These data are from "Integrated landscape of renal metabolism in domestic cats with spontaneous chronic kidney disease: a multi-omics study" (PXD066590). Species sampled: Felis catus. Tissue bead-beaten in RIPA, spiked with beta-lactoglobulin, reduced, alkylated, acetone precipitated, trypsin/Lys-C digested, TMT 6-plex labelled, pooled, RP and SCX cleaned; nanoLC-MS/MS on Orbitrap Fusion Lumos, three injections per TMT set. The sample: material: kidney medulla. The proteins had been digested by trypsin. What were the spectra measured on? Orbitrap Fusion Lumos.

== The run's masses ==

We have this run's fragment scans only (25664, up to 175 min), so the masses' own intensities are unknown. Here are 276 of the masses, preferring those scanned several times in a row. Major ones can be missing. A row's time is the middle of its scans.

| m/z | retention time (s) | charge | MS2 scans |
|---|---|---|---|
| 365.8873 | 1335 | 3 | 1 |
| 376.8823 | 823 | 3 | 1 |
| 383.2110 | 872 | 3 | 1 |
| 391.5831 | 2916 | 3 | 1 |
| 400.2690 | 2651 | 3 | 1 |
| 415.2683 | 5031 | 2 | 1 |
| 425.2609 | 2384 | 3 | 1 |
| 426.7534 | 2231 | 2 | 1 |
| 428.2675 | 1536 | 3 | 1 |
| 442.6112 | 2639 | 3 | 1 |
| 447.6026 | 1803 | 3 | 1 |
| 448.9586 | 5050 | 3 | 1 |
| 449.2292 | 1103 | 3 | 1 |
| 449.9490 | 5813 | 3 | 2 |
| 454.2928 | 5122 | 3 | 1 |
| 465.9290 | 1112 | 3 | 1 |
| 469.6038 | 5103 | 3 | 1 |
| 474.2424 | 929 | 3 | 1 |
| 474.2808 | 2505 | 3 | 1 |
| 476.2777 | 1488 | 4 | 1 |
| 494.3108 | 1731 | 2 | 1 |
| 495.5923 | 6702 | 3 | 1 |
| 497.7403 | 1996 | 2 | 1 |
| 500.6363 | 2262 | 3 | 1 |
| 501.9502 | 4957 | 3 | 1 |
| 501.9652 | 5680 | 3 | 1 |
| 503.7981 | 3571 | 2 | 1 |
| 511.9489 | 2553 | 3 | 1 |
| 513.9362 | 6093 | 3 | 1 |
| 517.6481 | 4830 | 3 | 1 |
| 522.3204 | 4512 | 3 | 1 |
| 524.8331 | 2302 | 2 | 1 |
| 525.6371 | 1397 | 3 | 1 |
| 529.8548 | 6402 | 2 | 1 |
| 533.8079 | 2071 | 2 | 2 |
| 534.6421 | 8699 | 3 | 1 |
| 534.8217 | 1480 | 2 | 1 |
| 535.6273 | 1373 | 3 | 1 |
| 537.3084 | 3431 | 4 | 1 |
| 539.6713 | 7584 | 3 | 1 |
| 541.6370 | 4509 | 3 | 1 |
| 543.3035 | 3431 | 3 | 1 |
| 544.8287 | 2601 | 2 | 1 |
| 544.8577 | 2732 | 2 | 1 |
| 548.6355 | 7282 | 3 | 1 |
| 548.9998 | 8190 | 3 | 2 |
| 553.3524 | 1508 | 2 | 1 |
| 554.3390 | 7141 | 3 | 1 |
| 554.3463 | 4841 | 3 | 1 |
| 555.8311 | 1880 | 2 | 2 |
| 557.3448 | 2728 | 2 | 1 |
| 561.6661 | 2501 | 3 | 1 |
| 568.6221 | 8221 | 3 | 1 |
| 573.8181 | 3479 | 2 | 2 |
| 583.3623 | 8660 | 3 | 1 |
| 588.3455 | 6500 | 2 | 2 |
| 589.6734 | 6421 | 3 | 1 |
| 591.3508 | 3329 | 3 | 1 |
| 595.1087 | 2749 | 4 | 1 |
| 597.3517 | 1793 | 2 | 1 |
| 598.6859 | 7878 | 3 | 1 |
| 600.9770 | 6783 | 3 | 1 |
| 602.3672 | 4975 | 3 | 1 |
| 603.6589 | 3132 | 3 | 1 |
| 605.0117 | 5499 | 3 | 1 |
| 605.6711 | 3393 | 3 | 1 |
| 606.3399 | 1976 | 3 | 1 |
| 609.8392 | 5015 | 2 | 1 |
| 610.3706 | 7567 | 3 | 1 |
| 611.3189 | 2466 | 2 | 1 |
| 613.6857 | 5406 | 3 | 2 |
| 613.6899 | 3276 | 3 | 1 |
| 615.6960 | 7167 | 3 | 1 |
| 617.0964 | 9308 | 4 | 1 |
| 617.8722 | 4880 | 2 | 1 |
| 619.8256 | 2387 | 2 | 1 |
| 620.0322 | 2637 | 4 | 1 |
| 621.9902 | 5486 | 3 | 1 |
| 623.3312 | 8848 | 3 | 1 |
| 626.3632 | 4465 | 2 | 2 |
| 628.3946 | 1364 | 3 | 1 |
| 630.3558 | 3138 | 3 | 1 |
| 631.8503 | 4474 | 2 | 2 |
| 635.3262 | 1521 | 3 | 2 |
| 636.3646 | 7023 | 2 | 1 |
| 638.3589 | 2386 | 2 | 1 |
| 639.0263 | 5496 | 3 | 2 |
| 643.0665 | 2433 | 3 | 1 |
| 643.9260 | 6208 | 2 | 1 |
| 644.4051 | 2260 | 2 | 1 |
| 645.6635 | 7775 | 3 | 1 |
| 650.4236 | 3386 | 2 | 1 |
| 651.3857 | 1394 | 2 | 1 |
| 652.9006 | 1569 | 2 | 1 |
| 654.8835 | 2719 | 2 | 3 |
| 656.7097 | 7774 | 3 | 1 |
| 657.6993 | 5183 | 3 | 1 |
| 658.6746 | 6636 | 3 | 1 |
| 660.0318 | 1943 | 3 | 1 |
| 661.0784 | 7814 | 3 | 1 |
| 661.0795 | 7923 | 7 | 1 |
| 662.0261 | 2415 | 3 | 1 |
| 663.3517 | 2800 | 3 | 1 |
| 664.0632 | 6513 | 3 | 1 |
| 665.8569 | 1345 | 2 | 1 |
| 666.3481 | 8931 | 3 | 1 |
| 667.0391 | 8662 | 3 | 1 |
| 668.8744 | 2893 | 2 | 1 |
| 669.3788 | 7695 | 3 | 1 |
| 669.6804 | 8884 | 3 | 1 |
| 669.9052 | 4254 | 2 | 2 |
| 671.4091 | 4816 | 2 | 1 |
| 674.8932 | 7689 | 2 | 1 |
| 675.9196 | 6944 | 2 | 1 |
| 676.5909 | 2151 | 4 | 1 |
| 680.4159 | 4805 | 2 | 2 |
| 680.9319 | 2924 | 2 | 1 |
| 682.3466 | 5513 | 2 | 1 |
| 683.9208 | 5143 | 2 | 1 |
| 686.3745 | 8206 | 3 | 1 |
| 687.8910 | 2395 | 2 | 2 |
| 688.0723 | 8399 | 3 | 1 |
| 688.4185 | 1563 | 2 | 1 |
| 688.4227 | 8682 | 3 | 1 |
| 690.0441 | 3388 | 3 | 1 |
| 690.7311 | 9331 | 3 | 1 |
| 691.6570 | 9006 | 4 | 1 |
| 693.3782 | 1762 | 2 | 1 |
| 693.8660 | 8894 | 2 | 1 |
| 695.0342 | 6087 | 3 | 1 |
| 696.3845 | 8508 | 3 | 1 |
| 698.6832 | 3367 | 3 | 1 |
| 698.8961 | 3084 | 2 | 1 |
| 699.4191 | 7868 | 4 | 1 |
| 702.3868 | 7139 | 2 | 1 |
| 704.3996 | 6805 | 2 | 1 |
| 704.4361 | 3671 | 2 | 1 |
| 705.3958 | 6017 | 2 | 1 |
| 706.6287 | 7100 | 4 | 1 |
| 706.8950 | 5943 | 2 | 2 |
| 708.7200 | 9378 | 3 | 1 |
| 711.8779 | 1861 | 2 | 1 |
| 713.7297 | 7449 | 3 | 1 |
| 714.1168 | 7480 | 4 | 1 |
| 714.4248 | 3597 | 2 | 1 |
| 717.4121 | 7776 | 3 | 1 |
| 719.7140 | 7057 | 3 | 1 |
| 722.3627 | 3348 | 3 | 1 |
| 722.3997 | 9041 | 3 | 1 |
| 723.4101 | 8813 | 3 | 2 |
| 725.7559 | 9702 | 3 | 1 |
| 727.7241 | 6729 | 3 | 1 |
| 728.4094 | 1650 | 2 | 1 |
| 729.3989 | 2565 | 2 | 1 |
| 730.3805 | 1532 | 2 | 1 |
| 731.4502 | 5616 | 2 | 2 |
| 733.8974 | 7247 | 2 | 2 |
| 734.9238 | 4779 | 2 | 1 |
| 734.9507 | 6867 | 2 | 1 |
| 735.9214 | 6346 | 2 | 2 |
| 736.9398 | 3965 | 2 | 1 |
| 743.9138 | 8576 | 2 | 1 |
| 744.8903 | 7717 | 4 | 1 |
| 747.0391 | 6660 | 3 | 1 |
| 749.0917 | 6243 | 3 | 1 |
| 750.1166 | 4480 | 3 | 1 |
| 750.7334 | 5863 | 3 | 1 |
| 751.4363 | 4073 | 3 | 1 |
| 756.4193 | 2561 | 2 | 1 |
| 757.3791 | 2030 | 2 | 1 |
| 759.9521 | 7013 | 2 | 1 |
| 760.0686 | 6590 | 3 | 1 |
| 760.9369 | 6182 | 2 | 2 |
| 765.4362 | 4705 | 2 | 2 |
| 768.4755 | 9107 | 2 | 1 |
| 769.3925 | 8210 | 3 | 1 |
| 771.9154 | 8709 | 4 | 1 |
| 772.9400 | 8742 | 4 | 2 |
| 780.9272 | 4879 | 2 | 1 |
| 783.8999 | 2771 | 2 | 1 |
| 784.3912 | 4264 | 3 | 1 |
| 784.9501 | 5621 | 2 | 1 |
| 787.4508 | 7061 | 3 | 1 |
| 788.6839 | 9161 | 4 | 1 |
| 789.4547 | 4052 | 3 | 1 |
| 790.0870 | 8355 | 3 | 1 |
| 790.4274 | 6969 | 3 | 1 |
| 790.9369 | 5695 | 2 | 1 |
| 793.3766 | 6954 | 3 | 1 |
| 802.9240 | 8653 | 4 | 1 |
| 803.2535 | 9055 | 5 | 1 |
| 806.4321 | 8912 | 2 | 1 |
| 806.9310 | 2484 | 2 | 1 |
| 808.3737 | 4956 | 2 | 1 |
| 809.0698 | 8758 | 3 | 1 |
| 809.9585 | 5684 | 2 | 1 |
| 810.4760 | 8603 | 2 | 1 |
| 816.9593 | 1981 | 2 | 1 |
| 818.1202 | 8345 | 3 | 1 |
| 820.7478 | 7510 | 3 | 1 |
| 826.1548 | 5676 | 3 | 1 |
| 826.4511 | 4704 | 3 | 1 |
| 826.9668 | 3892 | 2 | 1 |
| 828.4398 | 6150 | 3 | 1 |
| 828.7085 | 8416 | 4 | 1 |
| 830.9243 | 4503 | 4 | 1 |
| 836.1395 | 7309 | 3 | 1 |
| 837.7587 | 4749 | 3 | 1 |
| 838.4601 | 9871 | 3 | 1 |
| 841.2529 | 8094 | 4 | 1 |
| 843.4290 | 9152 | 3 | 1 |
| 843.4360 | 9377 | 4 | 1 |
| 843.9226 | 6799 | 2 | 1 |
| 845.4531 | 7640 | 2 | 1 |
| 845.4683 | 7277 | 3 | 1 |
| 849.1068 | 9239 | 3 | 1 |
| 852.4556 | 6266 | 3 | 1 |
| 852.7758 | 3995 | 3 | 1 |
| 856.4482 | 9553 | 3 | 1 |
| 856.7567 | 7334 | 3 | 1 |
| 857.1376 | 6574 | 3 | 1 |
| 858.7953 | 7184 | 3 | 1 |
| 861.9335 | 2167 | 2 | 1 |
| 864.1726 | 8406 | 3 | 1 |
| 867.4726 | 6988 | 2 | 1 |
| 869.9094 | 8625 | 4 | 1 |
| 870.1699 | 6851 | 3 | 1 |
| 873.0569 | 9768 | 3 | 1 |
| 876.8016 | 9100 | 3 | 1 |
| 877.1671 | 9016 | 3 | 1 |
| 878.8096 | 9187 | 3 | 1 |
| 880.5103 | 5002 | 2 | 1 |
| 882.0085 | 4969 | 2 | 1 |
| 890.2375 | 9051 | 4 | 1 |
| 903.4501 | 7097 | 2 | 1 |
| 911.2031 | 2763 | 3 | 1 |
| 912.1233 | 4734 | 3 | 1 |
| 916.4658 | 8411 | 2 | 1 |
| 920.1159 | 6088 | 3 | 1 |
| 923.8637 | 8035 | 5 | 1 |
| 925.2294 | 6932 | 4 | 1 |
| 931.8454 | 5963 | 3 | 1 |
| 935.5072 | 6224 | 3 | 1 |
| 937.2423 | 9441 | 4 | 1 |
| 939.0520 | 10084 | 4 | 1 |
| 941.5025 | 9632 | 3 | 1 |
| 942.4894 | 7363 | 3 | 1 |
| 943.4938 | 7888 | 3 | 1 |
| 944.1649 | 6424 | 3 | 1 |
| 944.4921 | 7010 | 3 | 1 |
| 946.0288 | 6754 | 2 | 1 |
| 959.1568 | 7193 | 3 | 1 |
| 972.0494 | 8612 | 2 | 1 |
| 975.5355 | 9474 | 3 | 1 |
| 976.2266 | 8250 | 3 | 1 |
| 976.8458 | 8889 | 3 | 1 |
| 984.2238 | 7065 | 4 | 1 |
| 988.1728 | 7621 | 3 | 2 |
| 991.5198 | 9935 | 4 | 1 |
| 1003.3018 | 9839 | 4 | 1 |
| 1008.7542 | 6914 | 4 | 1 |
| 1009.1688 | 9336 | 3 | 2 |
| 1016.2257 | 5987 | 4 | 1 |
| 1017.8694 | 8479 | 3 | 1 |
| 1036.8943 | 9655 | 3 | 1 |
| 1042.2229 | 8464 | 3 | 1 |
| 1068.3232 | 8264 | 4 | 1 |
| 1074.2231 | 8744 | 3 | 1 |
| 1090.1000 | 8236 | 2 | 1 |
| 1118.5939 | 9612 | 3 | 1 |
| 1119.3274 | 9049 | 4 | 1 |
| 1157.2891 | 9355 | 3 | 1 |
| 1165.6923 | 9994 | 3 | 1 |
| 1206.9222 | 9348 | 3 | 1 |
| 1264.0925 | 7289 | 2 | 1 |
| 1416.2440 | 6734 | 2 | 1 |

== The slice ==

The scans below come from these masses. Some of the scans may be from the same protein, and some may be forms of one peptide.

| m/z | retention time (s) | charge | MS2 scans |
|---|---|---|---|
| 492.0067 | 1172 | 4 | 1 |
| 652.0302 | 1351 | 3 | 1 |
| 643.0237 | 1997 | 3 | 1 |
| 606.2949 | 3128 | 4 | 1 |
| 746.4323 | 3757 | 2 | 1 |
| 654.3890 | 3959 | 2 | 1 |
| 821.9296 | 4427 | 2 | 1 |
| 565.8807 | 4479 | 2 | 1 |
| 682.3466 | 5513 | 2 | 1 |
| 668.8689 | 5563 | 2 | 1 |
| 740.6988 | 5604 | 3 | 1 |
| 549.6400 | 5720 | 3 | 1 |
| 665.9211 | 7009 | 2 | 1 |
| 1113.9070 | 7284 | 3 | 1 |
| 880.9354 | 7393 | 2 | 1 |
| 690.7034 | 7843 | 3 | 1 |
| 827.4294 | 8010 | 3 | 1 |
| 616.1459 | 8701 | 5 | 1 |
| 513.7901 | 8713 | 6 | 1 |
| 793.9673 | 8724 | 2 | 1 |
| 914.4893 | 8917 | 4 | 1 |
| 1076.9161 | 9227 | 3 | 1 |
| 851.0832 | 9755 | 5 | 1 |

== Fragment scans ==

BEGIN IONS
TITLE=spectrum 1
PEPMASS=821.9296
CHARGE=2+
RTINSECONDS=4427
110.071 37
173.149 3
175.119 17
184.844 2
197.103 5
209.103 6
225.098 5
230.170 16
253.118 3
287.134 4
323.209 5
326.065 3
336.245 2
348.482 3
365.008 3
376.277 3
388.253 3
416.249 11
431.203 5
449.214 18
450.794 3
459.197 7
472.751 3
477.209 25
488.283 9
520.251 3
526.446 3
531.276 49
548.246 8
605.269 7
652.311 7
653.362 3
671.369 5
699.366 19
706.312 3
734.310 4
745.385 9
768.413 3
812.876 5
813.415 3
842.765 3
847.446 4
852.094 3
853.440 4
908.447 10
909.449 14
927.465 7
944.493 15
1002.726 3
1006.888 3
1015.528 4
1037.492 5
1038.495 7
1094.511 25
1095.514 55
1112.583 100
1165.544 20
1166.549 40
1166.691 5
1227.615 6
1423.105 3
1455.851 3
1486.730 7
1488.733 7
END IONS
Peak labels:
  175.119 y1 +R
  847.446 y7
  944.493 y8 +P
  472.751 y8^2+
  1015.528 y9 +A
  1112.583 y10 +P
  1227.615 y11 +D
  416.249 b1 +(+229.16)-W
  531.276 b2 +D
  699.366 b4 +PA
  853.440 b6 +PG
  449.214 y3-NH3
  927.465 y8-NH3
  388.253 a1
  671.369 a4
  813.415 p-NH3^2+
  230.170 cleaved tag
Assignment: (+229.16)-WDPAPGPVQQYR
P(correct): 99%
Competing matches: n/a
Protein: Collagen type XII alpha 1 chain (COL12A1, A0ABI7XGY5)

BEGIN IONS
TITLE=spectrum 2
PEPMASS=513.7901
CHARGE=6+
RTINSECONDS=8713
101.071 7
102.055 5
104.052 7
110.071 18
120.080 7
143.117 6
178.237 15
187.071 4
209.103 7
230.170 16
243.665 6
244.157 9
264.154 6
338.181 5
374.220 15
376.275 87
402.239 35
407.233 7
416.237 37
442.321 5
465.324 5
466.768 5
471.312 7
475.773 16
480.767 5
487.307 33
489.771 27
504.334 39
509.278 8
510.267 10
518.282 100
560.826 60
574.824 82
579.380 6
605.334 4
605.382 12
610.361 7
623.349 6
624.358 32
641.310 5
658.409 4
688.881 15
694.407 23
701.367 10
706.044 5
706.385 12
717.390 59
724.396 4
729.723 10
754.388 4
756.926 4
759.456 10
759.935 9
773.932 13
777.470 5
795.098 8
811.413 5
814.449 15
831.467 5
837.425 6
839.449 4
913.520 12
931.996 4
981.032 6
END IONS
Peak labels:
  376.275 y1 +K(+229.16)
  504.334 y2 +Q
  605.382 y3 +T
  777.470 y5 +TA
  795.098 y20^3+
  442.321 b2 +(+229.16)-VI
  579.380 b3 +H
  694.407 b4 +D
  831.467 b5 +H
  416.237 b5^2+
  489.771 b6^2+ +F
  518.282 b7^2+ +G
  574.824 b8^2+ +I
  624.358 b9^2+ +V
  688.881 b10^2+ +E
  717.390 b11^2+ +G
  773.932 b12^2+ +L
  839.449 b13^2+ +M
  706.044 b17^3+
  729.723 b18^3+ +A
  487.307 y2-NH3
  244.157 y2-NH3^2+
  658.409 y4-H2O
  759.456 y5-H2O
  756.926 y12-H2O^2+
  407.233 b5-H2O^2+
  480.767 b6-H2O^2+
  509.278 b7-H2O^2+
  981.032 b16-H2O^2+
  187.071 int. EG
  209.103 int. HA
  338.181 int. TVH
  101.071 immonium Q
  102.055 immonium E
  104.052 immonium M
  110.071 immonium H
  120.080 immonium F
  230.170 cleaved tag
  706.385 b17^3+ 13C
Assignment: (+229.16)-VIHDHFGIVEGLMTTVHAITATQK(+229.16) at M+1
P(correct): 99%
Competing matches: n/a
Protein: Glyceraldehyde-3-phosphate dehydrogenase (GAPDH, Q9N2D5)

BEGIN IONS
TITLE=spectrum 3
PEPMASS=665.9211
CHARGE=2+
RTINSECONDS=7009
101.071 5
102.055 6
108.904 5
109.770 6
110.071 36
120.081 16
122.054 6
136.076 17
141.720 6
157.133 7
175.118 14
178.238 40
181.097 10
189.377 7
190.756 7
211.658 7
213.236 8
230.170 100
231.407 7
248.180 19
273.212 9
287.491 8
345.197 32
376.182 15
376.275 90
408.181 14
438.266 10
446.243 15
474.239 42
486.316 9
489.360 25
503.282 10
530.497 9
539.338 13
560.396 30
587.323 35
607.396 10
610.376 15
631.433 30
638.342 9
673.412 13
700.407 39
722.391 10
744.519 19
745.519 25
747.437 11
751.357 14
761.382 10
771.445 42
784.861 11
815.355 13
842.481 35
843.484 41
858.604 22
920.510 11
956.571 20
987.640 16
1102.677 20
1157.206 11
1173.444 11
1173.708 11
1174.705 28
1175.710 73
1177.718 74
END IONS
Peak labels:
  376.275 y1 +K(+229.16)
  489.360 y2 +I
  560.396 y3 +A
  631.433 y4 +A
  744.519 y5 +L
  345.197 b1 +(+229.16)-D
  474.239 b2 +E
  587.323 b3 +L
  700.407 b4 +L
  771.445 b5 +A
  842.481 b6 +A
  446.243 a2
  102.055 immonium E
  230.170 cleaved tag
Assignment: (+229.16)-DELLAAIK(+229.16)
P(correct): 99%
Competing matches: n/a
Protein: Collagen type XII alpha 1 chain (COL12A1, A0ABI7XGY5)

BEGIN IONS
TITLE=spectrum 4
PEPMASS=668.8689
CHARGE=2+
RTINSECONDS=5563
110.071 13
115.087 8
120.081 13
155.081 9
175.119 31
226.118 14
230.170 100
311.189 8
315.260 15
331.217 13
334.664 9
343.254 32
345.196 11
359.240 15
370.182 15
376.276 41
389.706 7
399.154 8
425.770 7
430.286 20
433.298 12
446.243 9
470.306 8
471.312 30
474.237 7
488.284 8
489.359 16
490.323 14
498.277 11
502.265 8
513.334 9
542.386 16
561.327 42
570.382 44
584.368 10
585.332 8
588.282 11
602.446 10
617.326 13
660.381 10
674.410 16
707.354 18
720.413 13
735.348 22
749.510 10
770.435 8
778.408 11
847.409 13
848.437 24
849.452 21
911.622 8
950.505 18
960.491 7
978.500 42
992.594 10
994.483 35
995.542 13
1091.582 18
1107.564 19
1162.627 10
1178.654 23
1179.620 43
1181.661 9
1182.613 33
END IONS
Peak labels:
  175.119 y1 +R
  359.240 y3 +LA
  488.284 y4 +E
  617.326 y5 +E
  847.409 y7 +TE
  994.483 y8 +F
  343.254 b1 +(+229.16)-L
  490.323 b2 +F
  720.413 b4 +TE
  849.452 b5 +E
  978.500 b6 +E
  1091.582 b7 +L
  1162.627 b8 +A
  960.491 b6-H2O
  315.260 a1
  950.505 a6
  120.081 immonium F
  230.170 cleaved tag
Assignment: (+229.16)-LFTEEELAR
P(correct): 99%
Competing matches: n/a
Protein: Cytochrome b5 heme-binding domain-containing protein (NENF, A0ABI7W6X1)
Another precursor seems to contribute: (+229.16)-DENFILK(+229.16) [z=2] - y1 376.276, b2 474.237, y2 489.359, b3 588.282, y3 602.446, b4 735.348, y4 749.510, b5 848.437, y6 992.594

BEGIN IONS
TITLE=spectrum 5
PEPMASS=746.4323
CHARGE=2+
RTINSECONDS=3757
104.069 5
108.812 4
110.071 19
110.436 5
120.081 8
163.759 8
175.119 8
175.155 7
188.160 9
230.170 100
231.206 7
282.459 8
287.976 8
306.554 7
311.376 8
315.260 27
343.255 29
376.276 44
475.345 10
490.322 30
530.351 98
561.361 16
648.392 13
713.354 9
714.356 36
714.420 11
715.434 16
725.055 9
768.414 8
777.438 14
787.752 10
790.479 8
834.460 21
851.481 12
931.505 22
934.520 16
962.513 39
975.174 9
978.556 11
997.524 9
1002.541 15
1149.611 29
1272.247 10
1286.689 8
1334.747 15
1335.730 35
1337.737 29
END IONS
Peak labels:
  376.276 y1 +K(+229.16)
  530.351 y3 +PG
  715.434 y5 +GQ
  931.505 y7 +SE
  1002.541 y8 +A
  1149.611 y9 +F
  343.255 b1 +(+229.16)-L
  490.322 b2 +F
  561.361 b3 +A
  648.392 b4 +S
  777.438 b5 +E
  834.460 b6 +G
  962.513 b7 +Q
  315.260 a1
  934.520 a7
  120.081 immonium F
  230.170 cleaved tag
Assignment: (+229.16)-LFASEGQPGK(+229.16)
P(correct): 99%
Competing matches: n/a
Protein: Chromosome 11 open reading frame 54 (CD1H11orf54, A0ABI7XIT2)

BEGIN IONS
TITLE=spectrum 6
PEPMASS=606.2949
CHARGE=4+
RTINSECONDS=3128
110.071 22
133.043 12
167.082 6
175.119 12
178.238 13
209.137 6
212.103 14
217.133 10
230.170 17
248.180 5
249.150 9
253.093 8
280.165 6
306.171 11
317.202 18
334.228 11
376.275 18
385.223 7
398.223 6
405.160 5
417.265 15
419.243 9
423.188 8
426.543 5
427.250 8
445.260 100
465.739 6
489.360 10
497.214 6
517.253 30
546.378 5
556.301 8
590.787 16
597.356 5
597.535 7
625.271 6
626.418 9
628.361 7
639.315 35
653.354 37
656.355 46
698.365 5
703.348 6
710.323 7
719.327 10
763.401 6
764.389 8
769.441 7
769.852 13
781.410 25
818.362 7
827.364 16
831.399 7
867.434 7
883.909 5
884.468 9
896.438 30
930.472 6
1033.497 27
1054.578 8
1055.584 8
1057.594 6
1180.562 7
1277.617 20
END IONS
Peak labels:
  175.119 y1 +R
  419.243 y3 +LM
  556.301 y4 +H
  653.354 y5 +P
  781.410 y6 +Q
  896.438 y7 +D
  1033.497 y8 +H
  517.253 y8^2+
  1180.562 y9 +F
  590.787 y9^2+
  1277.617 y10 +P
  639.315 y10^2+
  426.543 y10^3+
  719.327 y11^2+ +C(+57.02)
  769.852 y12^2+ +T
  827.364 y13^2+ +D
  883.909 y14^2+ +L
  317.202 b1 +(+229.16)-S
  445.260 b2 +Q
  656.355 b4 +PN
  769.441 b5 +L
  884.468 b6 +D
  764.389 y6-NH3
  710.323 y11-H2O^2+
  818.362 y13-H2O^2+
  427.250 b2-H2O
  867.434 b6-NH3
  417.265 a2
  628.361 a4
  212.103 int. PN
  253.093 int. HD
  405.160 int. C(+57.02)PF
  497.214 int. PFHD
  625.271 int. PFHDQ
  110.071 immonium H
  133.043 immonium C(cam)
  230.170 cleaved tag
Assignment: (+229.16)-SQPNLDTC(+57.02)PFHDQPHLMR
P(correct): 99%
Competing matches: n/a
Protein: Cystatin C (CST3, D5MTH1)

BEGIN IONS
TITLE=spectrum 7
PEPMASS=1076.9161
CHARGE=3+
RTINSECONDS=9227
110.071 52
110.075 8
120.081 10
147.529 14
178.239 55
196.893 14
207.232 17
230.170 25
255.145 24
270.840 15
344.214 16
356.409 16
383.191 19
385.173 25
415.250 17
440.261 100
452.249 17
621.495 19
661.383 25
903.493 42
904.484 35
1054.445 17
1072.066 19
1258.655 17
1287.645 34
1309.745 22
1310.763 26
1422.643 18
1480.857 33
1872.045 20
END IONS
Peak labels:
  1309.745 y11
  344.214 b1 +(+229.16)-N
  415.250 b2 +A
  661.383 b4 +FV
  903.493 b6 +NQ
  1287.645 b10
  383.191 int. PN(+0.98)GL
  385.173 int. PTAD
  110.071 immonium H
  120.081 immonium F
  230.170 cleaved tag
Assignment: (+229.16)-NAFVNQPTADLHPN(+0.98)GLPSSYTIILLFR
P(correct): 35%
Competing matches: (+229.16)-NAFVNQPTADLHPNGLPSSYTIILLFR at M+1, 25%
The 1 Da shift has two readings: isotope or deamidation.
Protein: Collagen type XII alpha 1 chain (COL12A1, A0ABI7XGY5), if the peptide is right

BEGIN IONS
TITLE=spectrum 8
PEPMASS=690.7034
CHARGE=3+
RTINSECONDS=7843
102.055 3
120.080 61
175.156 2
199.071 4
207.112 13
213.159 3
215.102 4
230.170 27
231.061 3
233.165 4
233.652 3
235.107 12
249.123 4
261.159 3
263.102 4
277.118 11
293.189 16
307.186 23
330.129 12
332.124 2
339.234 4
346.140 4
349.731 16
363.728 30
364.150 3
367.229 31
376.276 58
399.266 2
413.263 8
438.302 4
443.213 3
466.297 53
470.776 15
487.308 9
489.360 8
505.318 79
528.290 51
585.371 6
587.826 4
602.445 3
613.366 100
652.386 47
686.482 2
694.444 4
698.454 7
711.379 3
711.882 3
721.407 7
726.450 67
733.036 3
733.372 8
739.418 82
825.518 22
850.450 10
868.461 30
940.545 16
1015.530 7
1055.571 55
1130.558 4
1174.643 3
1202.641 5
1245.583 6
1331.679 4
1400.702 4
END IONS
Peak labels:
  376.276 y1 +K(+229.16)
  505.318 y2 +E
  652.386 y3 +F
  739.418 y4 +S
  868.461 y5 +E
  1015.530 y6 +F
  1130.558 y7 +D
  1245.583 y8 +D
  367.229 b1 +(+229.16)-H
  466.297 b2 +V
  233.652 b2^2+
  613.366 b3 +F
  307.186 b3^2+
  726.450 b4 +I
  363.728 b4^2+
  825.518 b5 +V
  413.263 b5^2+
  940.545 b6 +D
  470.776 b6^2+
  1055.571 b7 +D
  528.290 b7^2+
  1202.641 b8 +F
  1331.679 b9 +E
  487.308 y2-H2O
  721.407 y4-H2O
  850.450 y5-H2O
  1400.702 b10-H2O
  339.234 a1
  438.302 a2
  585.371 a3
  698.454 a4
  1174.643 a8
  207.112 int. SF-CO
  213.159 int. IV
  215.102 int. VD
  231.061 int. DD
  233.165 int. FI-CO
  235.107 int. SF
  249.123 int. FE-CO
  261.159 int. FI
  263.102 int. DF
  277.118 int. FE
  330.129 int. VDD
  346.140 int. FES-H2O
  364.150 int. FES
  443.213 int. IVDD
  102.055 immonium E
  120.080 immonium F
  230.170 cleaved tag
Assignment: (+229.16)-HVFIVDDFESFEK(+229.16)
P(correct): 99%
Competing matches: n/a
Protein: Collagen type XII alpha 1 chain (COL12A1, A0ABI7XGY5)

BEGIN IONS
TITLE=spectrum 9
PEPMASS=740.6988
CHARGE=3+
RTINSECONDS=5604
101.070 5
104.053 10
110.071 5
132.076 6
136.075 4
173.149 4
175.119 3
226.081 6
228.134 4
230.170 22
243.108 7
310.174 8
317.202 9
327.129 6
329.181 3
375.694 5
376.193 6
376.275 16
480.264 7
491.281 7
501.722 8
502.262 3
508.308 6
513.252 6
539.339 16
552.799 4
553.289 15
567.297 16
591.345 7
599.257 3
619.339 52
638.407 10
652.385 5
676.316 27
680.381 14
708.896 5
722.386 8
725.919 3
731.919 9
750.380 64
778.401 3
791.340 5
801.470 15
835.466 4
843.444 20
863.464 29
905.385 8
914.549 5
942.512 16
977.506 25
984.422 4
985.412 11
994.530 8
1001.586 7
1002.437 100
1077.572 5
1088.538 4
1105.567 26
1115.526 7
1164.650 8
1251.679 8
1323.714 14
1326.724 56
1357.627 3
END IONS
Peak labels:
  175.119 y1 +R
  376.193 y3 +SN
  513.252 y4 +H
  676.316 y5 +Y
  791.340 y6 +D
  905.385 y7 +N
  1002.437 y8 +P
  501.722 y8^2+
  1115.526 y9 +I
  1357.627 y11 +NQ
  491.281 b2 +(+229.16)-FN
  619.339 b3 +Q
  750.380 b4 +M
  863.464 b5 +L
  977.506 b6 +N
  1105.567 b7 +Q
  984.422 y8-H2O
  985.412 y8-NH3
  1088.538 b7-NH3
  591.345 a3
  722.386 a4
  835.466 a5
  1077.572 a7
  228.134 int. LN
  243.108 int. NQ
  327.129 int. PND
  101.070 immonium Q
  104.053 immonium M
  110.071 immonium H
  136.075 immonium Y
  230.170 cleaved tag
Assignment: (+229.16)-FNQMLNQIPNDYHSNR
P(correct): 99%
Competing matches: n/a
Protein: Collagen type XII alpha 1 chain (COL12A1, A0ABI7XGY5)

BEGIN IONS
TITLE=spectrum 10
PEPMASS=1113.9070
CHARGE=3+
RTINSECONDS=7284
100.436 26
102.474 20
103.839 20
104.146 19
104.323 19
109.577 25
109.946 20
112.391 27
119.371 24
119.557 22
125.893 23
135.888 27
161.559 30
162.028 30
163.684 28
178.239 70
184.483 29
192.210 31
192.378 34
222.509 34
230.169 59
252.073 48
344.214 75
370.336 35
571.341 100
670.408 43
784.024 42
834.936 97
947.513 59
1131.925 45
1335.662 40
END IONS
Peak labels:
  834.936 y14^2+
  1335.662 y23^2+
  344.214 b1 +(+229.16)-N
  571.341 b3 +VQ
  670.408 b4 +V
  947.513 b6 +YN
  230.169 cleaved tag
Assignment: (+229.16)-NVQVYNPTPNSLDVRWDPAPGPVQQYR
P(correct): 60%
Competing matches: n/a
Protein: Collagen type XII alpha 1 chain (COL12A1, A0ABI7XGY5), if the peptide is right

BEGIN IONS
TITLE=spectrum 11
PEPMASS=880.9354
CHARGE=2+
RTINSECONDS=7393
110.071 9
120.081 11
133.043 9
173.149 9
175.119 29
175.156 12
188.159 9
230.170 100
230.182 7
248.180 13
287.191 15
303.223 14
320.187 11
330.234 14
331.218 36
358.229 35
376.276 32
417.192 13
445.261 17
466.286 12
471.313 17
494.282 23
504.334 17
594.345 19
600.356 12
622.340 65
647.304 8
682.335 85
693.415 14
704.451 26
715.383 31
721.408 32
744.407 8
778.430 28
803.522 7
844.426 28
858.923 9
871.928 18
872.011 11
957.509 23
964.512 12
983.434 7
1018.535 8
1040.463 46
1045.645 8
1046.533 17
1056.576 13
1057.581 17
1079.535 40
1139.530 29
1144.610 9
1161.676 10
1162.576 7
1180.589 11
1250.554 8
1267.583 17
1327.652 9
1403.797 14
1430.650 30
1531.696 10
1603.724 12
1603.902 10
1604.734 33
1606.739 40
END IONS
Peak labels:
  175.119 y1 +R
  682.335 y5
  983.434 y7 +WD
  1040.463 y8 +G
  1139.530 y9 +V
  1267.583 y10 +Q
  1430.650 y11 +Y
  331.218 b1 +(+229.16)-T
  494.282 b2 +Y
  622.340 b3 +Q
  721.408 b4 +V
  778.430 b5 +G
  964.512 b6 +W
  1079.535 b7 +D
  1180.589 b8 +T
  1327.652 b9 +F
  417.192 y3-NH3
  1250.554 y10-NH3
  1162.576 b8-H2O
  303.223 a1
  466.286 a2
  594.345 a3
  693.415 a4
  871.928 p-H2O^2+
  120.081 immonium F
  133.043 immonium C(cam)
  230.170 cleaved tag
Assignment: (+229.16)-TYQVGWDTFC(+57.02)VR
P(correct): 99%
Competing matches: n/a
Protein: Collagen type XII alpha 1 chain (COL12A1, A0ABI7XGY5)

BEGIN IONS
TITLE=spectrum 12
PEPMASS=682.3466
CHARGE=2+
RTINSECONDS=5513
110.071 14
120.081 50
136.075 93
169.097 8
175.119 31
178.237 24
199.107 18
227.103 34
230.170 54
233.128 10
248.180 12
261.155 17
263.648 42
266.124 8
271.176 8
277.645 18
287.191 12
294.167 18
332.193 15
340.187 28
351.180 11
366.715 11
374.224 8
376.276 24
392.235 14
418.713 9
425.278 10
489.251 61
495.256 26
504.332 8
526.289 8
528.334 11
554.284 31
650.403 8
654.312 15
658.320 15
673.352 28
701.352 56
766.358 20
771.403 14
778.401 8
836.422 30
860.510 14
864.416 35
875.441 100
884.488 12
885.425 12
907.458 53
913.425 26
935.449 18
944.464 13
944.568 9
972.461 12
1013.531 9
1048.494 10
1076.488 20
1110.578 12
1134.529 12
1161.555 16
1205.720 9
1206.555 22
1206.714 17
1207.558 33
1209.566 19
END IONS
Peak labels: no ion series assigned
Assignment: no reliable match

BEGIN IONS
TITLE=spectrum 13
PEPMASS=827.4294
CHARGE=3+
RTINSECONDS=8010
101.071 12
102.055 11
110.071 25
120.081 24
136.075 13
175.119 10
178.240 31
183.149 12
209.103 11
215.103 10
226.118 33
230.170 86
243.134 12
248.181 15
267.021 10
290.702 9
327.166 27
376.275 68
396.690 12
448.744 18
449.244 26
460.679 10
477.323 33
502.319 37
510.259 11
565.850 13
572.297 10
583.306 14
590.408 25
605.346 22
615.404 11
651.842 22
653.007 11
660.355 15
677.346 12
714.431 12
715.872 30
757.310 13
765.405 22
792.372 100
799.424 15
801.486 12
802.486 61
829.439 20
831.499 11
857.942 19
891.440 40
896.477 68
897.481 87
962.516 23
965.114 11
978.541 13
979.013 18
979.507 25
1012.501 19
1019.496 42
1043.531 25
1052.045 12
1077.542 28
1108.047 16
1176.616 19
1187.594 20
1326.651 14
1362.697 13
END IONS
Peak labels:
  376.275 y1 +K(+229.16)
  477.323 y2 +T
  590.408 y3 +L
  802.486 y5 +PD
  962.516 y6 +C(+57.02)
  1077.542 y7 +D
  1176.616 y8 +V
  677.346 b4
  792.372 b5 +D
  891.440 b6 +V
  1019.496 b7 +Q
  1187.594 b9-H2O
  101.071 immonium Q
  120.081 immonium F
  230.170 cleaved tag
Assignment: (+229.16)-DNFADVQVSVVDC(+57.02)PDLTK(+229.16)
P(correct): 99%
Competing matches: n/a
Protein: Chromosome 11 open reading frame 54 (CD1H11orf54, A0ABI7XIT2)

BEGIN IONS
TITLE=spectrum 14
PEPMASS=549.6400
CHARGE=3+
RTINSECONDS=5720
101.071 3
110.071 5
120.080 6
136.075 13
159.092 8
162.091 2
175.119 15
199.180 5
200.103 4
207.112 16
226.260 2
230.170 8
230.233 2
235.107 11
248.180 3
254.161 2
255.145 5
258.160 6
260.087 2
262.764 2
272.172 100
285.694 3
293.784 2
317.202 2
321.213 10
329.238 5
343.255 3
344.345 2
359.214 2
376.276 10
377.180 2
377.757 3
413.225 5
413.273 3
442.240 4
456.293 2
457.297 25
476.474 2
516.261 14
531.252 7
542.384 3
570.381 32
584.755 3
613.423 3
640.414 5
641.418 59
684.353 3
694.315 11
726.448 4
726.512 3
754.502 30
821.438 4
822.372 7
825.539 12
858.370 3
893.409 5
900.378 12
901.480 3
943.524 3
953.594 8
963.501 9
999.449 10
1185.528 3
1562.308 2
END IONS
Peak labels:
  175.119 y1 +R
  272.172 y2 +P
  531.252 y5 +SGD
  694.315 y6 +Y
  822.372 y7 +Q
  893.409 y8 +A
  329.238 b1 +(+229.16)-V
  457.297 b2 +Q
  570.381 b3 +I
  641.418 b4 +A
  754.502 b5 +L
  825.539 b6 +A
  953.594 b7 +Q
  254.161 y2-H2O
  255.145 y2-NH3
  542.384 a3
  613.423 a4
  200.103 int. AQ
  260.087 int. SGD
  101.071 immonium Q
  136.075 immonium Y
  230.170 cleaved tag
Assignment: (+229.16)-VQIALAQYSGDPR
P(correct): 99%
Competing matches: n/a
Protein: Collagen type XII alpha 1 chain (COL12A1, A0ABI7XGY5)

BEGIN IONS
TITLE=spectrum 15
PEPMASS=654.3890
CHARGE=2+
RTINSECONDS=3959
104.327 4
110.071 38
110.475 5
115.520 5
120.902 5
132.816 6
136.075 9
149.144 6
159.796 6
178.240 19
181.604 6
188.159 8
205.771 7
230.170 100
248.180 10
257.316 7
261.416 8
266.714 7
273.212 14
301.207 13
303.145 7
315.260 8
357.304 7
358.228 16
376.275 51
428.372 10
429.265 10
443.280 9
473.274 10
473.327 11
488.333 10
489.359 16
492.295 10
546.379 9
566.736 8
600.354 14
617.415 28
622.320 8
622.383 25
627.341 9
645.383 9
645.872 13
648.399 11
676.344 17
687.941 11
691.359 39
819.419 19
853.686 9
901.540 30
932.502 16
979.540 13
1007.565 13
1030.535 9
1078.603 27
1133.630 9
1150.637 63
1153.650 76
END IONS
Peak labels:
  376.275 y1 +K(+229.16)
  489.359 y2 +L
  617.415 y3 +Q
  1007.565 y7
  301.207 b1 +(+229.16)-A
  358.228 b2 +G
  429.265 b3 +A
  691.359 b5 +FD
  819.419 b6 +Q
  932.502 b7 +L
  273.212 a1
  645.383 p-H2O^2+
  645.872 p-NH3^2+
  230.170 cleaved tag
Assignment: (+229.16)-AGAFDQLK(+229.16)
P(correct): 99%
Competing matches: n/a
Protein: Signal recognition particle 54 kDa protein (SRP54, A0ABI7X0U8)

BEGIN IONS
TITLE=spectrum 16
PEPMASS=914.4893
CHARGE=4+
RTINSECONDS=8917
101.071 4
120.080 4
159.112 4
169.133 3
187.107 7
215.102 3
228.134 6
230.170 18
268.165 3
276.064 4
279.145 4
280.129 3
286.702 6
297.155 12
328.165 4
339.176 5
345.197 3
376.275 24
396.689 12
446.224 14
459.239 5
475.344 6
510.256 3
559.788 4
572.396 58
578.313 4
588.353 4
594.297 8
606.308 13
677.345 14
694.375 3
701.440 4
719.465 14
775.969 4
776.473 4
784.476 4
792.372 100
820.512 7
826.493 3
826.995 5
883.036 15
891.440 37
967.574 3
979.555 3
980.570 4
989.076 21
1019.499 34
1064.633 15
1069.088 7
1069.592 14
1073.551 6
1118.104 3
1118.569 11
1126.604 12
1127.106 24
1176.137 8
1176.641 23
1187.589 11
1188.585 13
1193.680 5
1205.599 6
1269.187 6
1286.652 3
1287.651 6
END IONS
Compared with scan 13, this peptide measures about 1174.66 Da heavier. Recurring here: scan 13's b4, b5, b6, b7 and y1.
Peak labels:
  376.275 y1 +K(+229.16)
  475.344 y2 +V
  572.396 y3 +P
  286.702 y3^2+
  719.465 y4 +F
  820.512 y5 +T
  967.574 y6 +F
  1064.633 y7 +P
  1193.680 y8 +E
  775.969 y9^2+ +K(+229.16)
  826.493 y10^2+ +T
  883.036 y11^2+ +L
  989.076 y13^2+ +PD
  1069.088 y14^2+ +C(+57.02)
  1126.604 y15^2+ +D
  1176.137 y16^2+ +V
  1269.187 y18^2+ +SV
  345.197 b1 +(+229.16)-D
  459.239 b2 +N
  606.308 b3 +F
  677.345 b4 +A
  792.372 b5 +D
  891.440 b6 +V
  1019.499 b7 +Q
  1118.569 b8 +V
  1205.599 b9 +S
  1176.641 y8-NH3
  980.570 y13-NH3^2+
  1187.589 b9-H2O
  1286.652 b10-H2O
  1287.651 b10-NH3
  578.313 a3
  159.112 int. VS-CO
  187.107 int. VS
  215.102 int. DV
  228.134 int. VQ
  276.064 int. DC(+57.02)
  588.353 int. TK(+229.16)E
  701.440 int. LTK(+229.16)E
  784.476 int. PDLTK(+229.16)
  101.071 immonium Q
  120.080 immonium F
  230.170 cleaved tag
  776.473 y9^2+ 13C
  826.995 y10^2+ 13C
  1069.592 y14^2+ 13C
  1127.106 y15^2+ 13C
  1188.585 b9-H2O 13C
Assignment: (+229.16)-DNFADVQVSVVDC(+57.02)PDLTK(+229.16)EPFTFPVK(+229.16)
P(correct): 99%
Competing matches: n/a
Protein: Chromosome 11 open reading frame 54 (CD1H11orf54, A0ABI7XIT2)

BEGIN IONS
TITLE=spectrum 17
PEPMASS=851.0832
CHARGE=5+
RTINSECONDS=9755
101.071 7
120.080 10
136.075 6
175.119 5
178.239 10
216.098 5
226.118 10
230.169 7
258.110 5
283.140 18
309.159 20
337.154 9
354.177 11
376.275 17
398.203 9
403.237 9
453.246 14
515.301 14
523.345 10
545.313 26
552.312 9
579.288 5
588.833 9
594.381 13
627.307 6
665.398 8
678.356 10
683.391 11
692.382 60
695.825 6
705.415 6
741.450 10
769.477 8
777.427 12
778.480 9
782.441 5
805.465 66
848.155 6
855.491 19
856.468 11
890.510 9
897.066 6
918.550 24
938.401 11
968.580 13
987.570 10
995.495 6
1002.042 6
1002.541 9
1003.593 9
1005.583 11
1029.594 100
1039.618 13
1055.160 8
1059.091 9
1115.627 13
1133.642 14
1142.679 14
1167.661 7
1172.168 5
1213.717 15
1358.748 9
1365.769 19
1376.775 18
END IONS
Peak labels:
  175.119 y1 +R
  1029.594 y9
  515.301 y9^2+
  1142.679 y10 +I
  1213.717 y11 +A
  1376.775 y12 +Y
  1002.042 y19^2+
  545.313 b3 +(+229.16)-SLD
  692.382 b4 +F
  805.465 b5 +I
  918.550 b6 +L
  1005.583 b7 +S
  1133.642 b8 +Q
  1358.748 b10 +PQ
  987.570 b7-H2O
  1115.627 b8-H2O
  216.098 int. SQ
  226.118 int. QP
  258.110 int. QE
  283.140 int. QPG
  354.177 int. QPQ
  453.246 int. PGQAV
  552.312 int. PGQAVV
  579.288 int. PQPGQA
  101.071 immonium Q
  120.080 immonium F
  136.075 immonium Y
  230.169 cleaved tag
  1002.541 y19^2+ 13C
Assignment: (+229.16)-SLDFILSQPQPGQAVVIIIGGAQEALYAIPGTHHLVLR
P(correct): 90%
Competing matches: n/a
Protein: Acyltransferase (MOGAT3, A0ABI7W8V4)

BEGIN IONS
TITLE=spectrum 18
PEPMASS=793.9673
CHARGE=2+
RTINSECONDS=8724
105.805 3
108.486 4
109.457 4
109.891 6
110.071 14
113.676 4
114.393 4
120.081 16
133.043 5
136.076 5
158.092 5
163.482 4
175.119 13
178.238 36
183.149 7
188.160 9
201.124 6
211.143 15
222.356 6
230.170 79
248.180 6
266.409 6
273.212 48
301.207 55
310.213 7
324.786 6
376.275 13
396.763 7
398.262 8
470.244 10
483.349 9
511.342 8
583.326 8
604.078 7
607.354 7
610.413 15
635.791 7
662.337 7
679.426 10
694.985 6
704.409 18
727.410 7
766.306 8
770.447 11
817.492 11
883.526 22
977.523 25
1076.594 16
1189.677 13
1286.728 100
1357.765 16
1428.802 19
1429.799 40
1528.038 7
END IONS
Peak labels:
  175.119 y1 +R
  607.354 y5
  704.409 y6 +P
  817.492 y7 +L
  977.523 y8 +C(+57.02)
  1076.594 y9 +V
  1189.677 y10 +L
  1286.728 y11 +P
  301.207 b1 +(+229.16)-A
  398.262 b2 +P
  511.342 b3 +L
  610.413 b4 +V
  770.447 b5 +C(+57.02)
  883.526 b6 +L
  158.092 y1-NH3
  273.212 a1
  483.349 a3
  183.149 int. PL-CO
  211.143 int. PL
  310.213 int. PLV
  470.244 int. PLVC(+57.02)
  583.326 int. PLVC(+57.02)L
  120.081 immonium F
  133.043 immonium C(cam)
  230.170 cleaved tag
Assignment: (+229.16)-APLVC(+57.02)LPVFVSR
P(correct): 99%
Competing matches: n/a
Protein: Chromosome 11 open reading frame 54 (CD1H11orf54, A0ABI7XIT2)

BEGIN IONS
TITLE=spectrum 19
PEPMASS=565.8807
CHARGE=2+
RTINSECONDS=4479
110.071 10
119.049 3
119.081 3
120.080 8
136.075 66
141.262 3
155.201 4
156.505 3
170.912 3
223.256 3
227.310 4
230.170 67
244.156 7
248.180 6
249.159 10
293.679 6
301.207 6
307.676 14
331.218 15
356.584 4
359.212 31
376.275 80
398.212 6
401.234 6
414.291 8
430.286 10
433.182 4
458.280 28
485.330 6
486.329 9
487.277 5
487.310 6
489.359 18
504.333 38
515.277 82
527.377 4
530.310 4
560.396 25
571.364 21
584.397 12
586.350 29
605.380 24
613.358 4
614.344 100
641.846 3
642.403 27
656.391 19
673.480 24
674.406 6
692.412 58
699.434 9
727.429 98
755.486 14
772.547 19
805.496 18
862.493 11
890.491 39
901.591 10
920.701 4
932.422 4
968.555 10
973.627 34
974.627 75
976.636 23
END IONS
Peak labels: no ion series assigned
Assignment: none found

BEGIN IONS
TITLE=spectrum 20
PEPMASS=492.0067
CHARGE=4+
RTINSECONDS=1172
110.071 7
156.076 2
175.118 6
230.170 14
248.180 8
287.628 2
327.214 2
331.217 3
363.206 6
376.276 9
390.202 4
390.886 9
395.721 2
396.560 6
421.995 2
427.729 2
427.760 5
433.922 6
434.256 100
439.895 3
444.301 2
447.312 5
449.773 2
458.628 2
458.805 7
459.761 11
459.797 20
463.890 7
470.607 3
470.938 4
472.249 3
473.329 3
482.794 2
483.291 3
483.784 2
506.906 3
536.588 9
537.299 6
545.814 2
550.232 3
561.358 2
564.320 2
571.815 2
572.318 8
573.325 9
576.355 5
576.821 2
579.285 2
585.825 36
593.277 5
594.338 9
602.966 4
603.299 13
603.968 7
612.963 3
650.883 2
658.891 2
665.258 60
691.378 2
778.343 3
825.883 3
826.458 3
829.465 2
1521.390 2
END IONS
Peak labels:
  376.276 y1 +K(+229.16)
  447.312 y2 +A
  576.355 y3 +E
  691.378 y4 +D
  545.814 y7^2+ +SRR
  594.338 y8^2+ +P
  396.560 y8^3+
  650.883 y9^2+ +I
  434.256 y9^3+
  390.202 b1 +(+229.16)-C(+57.02)
  550.232 b2 +C(+57.02)
  665.258 b3 +D
  778.343 b4 +I
  463.890 b9^3+
  506.906 b10^3+ +E
  829.465 y5-H2O
  537.299 y7-NH3^2+
  585.825 y8-NH3^2+
  230.170 cleaved tag
Assignment: (+229.16)-C(+57.02)C(+57.02)DIPSRRDEAK(+229.16)
P(correct): 99%
Competing matches: n/a
Protein: Collagen type XII alpha 1 chain (COL12A1, A0ABI7XGY5)

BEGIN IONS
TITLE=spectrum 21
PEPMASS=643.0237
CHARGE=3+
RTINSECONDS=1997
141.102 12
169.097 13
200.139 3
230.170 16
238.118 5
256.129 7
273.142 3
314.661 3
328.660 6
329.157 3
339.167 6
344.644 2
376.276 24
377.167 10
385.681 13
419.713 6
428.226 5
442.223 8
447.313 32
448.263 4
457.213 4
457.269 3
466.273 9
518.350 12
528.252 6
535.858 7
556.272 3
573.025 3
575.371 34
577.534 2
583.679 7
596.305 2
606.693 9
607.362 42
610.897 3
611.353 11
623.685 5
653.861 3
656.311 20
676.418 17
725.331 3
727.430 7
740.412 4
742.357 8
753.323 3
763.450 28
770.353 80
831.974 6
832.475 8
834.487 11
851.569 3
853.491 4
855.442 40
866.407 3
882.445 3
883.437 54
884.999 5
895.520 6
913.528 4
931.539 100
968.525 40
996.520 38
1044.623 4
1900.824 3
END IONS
Peak labels:
  376.276 y1 +K(+229.16)
  447.313 y2 +A
  518.350 y3 +A
  575.371 y4 +G
  676.418 y5 +T
  763.450 y6 +S
  834.487 y7 +A
  931.539 y8 +P
  466.273 y8^2+
  1044.623 y9 +I
  329.157 b3 +DGR
  457.213 b5 +GA
  528.252 b6 +A
  656.311 b7 +Q
  328.660 b7^2+
  770.353 b8 +N
  385.681 b8^2+
  883.437 b9 +I
  442.223 b9^2+
  996.520 b10 +I
  913.528 y8-H2O
  457.269 y8-H2O^2+
  753.323 b8-NH3
  377.167 b8-NH3^2+
  866.407 b9-NH3
  742.357 a8
  855.442 a9
  968.525 a10
  141.102 int. PA-CO
  169.097 int. PA
  238.118 int. PAS-H2O
  256.129 int. PAS
  230.170 cleaved tag
Assignment: DGRGAAQNIIPASTGAAK(+229.16)
P(correct): 99%
Competing matches: n/a
Protein: Glyceraldehyde-3-phosphate dehydrogenase (GAPDH, Q9N2D5)

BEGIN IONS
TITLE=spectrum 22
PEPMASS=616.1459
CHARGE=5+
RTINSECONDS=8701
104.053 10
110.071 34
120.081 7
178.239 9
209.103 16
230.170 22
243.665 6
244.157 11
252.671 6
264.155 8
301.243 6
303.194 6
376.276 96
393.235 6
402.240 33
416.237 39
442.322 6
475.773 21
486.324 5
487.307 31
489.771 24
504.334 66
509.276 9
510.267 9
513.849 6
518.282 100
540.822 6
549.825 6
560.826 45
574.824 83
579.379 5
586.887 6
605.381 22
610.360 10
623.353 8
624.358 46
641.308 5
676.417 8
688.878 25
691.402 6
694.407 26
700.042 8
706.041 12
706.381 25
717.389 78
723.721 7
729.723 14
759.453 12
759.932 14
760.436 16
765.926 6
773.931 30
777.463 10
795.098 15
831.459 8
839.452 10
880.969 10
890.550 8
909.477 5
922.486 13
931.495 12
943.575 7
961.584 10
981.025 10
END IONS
Peak labels:
  376.276 y1 +K(+229.16)
  504.334 y2 +Q
  252.671 y2^2+
  605.381 y3 +T
  303.194 y3^2+
  676.417 y4 +A
  777.463 y5 +T
  890.550 y6 +I
  961.584 y7 +A
  549.825 y8^2+ +H
  765.926 y12^2+
  795.098 y20^3+
  442.322 b2 +(+229.16)-VI
  579.379 b3 +H
  694.407 b4 +D
  831.459 b5 +H
  416.237 b5^2+
  489.771 b6^2+ +F
  518.282 b7^2+ +G
  574.824 b8^2+ +I
  624.358 b9^2+ +V
  688.878 b10^2+ +E
  717.389 b11^2+ +G
  773.931 b12^2+ +L
  839.452 b13^2+ +M
  706.041 b17^3+
  729.723 b18^3+ +A
  486.324 y2-H2O
  487.307 y2-NH3
  244.157 y2-NH3^2+
  759.453 y5-H2O
  760.436 y5-NH3
  943.575 y7-H2O
  540.822 y8-H2O^2+
  691.402 y11-H2O^2+
  509.276 b7-H2O^2+
  880.969 b14-H2O^2+
  931.495 b15-H2O^2+
  981.025 b16-H2O^2+
  301.243 a1
  209.103 int. HA
  104.053 immonium M
  110.071 immonium H
  120.081 immonium F
  230.170 cleaved tag
  706.381 b17^3+ 13C
Assignment: (+229.16)-VIHDHFGIVEGLMTTVHAITATQK(+229.16)
P(correct): 99%
Competing matches: n/a
Protein: Glyceraldehyde-3-phosphate dehydrogenase (GAPDH, Q9N2D5)

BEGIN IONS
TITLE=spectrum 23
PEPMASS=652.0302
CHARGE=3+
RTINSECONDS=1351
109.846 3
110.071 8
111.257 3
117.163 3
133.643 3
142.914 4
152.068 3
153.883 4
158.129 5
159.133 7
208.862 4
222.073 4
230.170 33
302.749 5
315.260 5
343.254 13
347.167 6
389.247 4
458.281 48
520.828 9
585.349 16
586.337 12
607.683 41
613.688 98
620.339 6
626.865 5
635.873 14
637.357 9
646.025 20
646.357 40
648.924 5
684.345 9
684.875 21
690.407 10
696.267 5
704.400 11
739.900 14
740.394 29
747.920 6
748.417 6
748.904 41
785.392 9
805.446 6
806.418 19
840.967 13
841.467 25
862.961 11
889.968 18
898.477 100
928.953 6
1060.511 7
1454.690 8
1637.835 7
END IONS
Peak labels:
  347.167 y3 +GRD
  684.345 y6 +HSI
  785.392 y7 +T
  684.875 y10^2+ +PK(+229.16)E
  748.904 y11^2+ +Q
  806.418 y12^2+ +D
  343.254 b1 +(+229.16)-I
  458.281 b2 +D
  586.337 b3 +Q
  520.828 b5^2+ +PK(+229.16)
  585.349 b6^2+ +E
  635.873 b7^2+ +T
  704.400 b8^2+ +H
  747.920 b9^2+ +S
  739.900 y11-H2O^2+
  740.394 y11-NH3^2+
  626.865 b7-H2O^2+
  315.260 a1
  646.025 p-H2O^3+
  646.357 p-NH3^3+
  110.071 immonium H
  230.170 cleaved tag
  748.417 b9^2+ 13C
Assignment: (+229.16)-IDQPK(+229.16)ETHSIGRD
P(correct): 99%
Competing matches: n/a
Protein: Chromosome 11 open reading frame 54 (CD1H11orf54, A0ABI7XIT2)

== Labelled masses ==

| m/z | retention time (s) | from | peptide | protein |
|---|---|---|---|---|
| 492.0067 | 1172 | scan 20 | (+229.16)-C(+57.02)C(+57.02)DIPSRRDEAK(+229.16) | COL12A1 |
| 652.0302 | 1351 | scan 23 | (+229.16)-IDQPK(+229.16)ETHSIGRD | CD1H11orf54 |
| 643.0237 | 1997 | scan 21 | DGRGAAQNIIPASTGAAK(+229.16) | GAPDH |
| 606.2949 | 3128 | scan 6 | (+229.16)-SQPNLDTC(+57.02)PFHDQPHLMR | CST3 |
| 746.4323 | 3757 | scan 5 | (+229.16)-LFASEGQPGK(+229.16) | CD1H11orf54 |
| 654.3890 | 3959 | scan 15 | (+229.16)-AGAFDQLK(+229.16) | SRP54 |
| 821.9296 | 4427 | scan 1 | (+229.16)-WDPAPGPVQQYR | COL12A1 |
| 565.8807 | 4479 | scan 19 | not assigned | - |
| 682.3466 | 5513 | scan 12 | not assigned | - |
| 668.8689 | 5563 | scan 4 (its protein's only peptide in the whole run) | (+229.16)-LFTEEELAR | NENF (rests on one peptide) |
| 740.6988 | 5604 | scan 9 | (+229.16)-FNQMLNQIPNDYHSNR | COL12A1 |
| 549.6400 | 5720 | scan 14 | (+229.16)-VQIALAQYSGDPR | COL12A1 |
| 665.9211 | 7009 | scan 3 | (+229.16)-DELLAAIK(+229.16) | COL12A1 |
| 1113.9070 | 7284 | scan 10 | (+229.16)-NVQVYNPTPNSLDVRWDPAPGPVQQYR (uncertain) | COL12A1, if the peptide is right |
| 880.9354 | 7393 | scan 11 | (+229.16)-TYQVGWDTFC(+57.02)VR | COL12A1 |
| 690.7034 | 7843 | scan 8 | (+229.16)-HVFIVDDFESFEK(+229.16) | COL12A1 |
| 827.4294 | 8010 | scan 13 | (+229.16)-DNFADVQVSVVDC(+57.02)PDLTK(+229.16) | CD1H11orf54 |
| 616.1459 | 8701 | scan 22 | (+229.16)-VIHDHFGIVEGLMTTVHAITATQK(+229.16) | GAPDH |
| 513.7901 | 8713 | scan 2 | (+229.16)-VIHDHFGIVEGLMTTVHAITATQK(+229.16) at M+1 | GAPDH |
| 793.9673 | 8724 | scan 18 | (+229.16)-APLVC(+57.02)LPVFVSR | CD1H11orf54 |
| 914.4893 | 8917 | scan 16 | (+229.16)-DNFADVQVSVVDC(+57.02)PDLTK(+229.16)EPFTFPVK(+229.16) | CD1H11orf54 |
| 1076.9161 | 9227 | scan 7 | (+229.16)-NAFVNQPTADLHPN(+0.98)GLPSSYTIILLFR (only a guess) | COL12A1, if the peptide is right |
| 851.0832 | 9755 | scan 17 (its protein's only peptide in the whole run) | (+229.16)-SLDFILSQPQPGQAVVIIIGGAQEALYAIPGTHHLVLR | MOGAT3 (rests on one peptide) |

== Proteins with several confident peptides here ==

- Scans 1, 3, 8, 9, 11, 14 and 20: 7 peptides of Collagen type XII alpha 1 chain (COL12A1, A0ABI7XGY5). These scans cover residues 201-208, 1236-1248, 1953-1964, 2211-2222, 2478-2490, 2719-2730 and 2922-2937 of its 3062 residues. Scans 7 and 10 may belong here too.
- Scans 2, 21 and 22: 2 peptides of Glyceraldehyde-3-phosphate dehydrogenase (GAPDH, Q9N2D5). These scans cover residues 161-184 and 196-213 of its 333 residues.
- Scans 5, 13, 16, 18 and 23: 5 peptides of Chromosome 11 open reading frame 54 (CD1H11orf54, A0ABI7XIT2). These scans cover residues 9-34, 143-152, 228-239 and 286-298 of its 298 residues.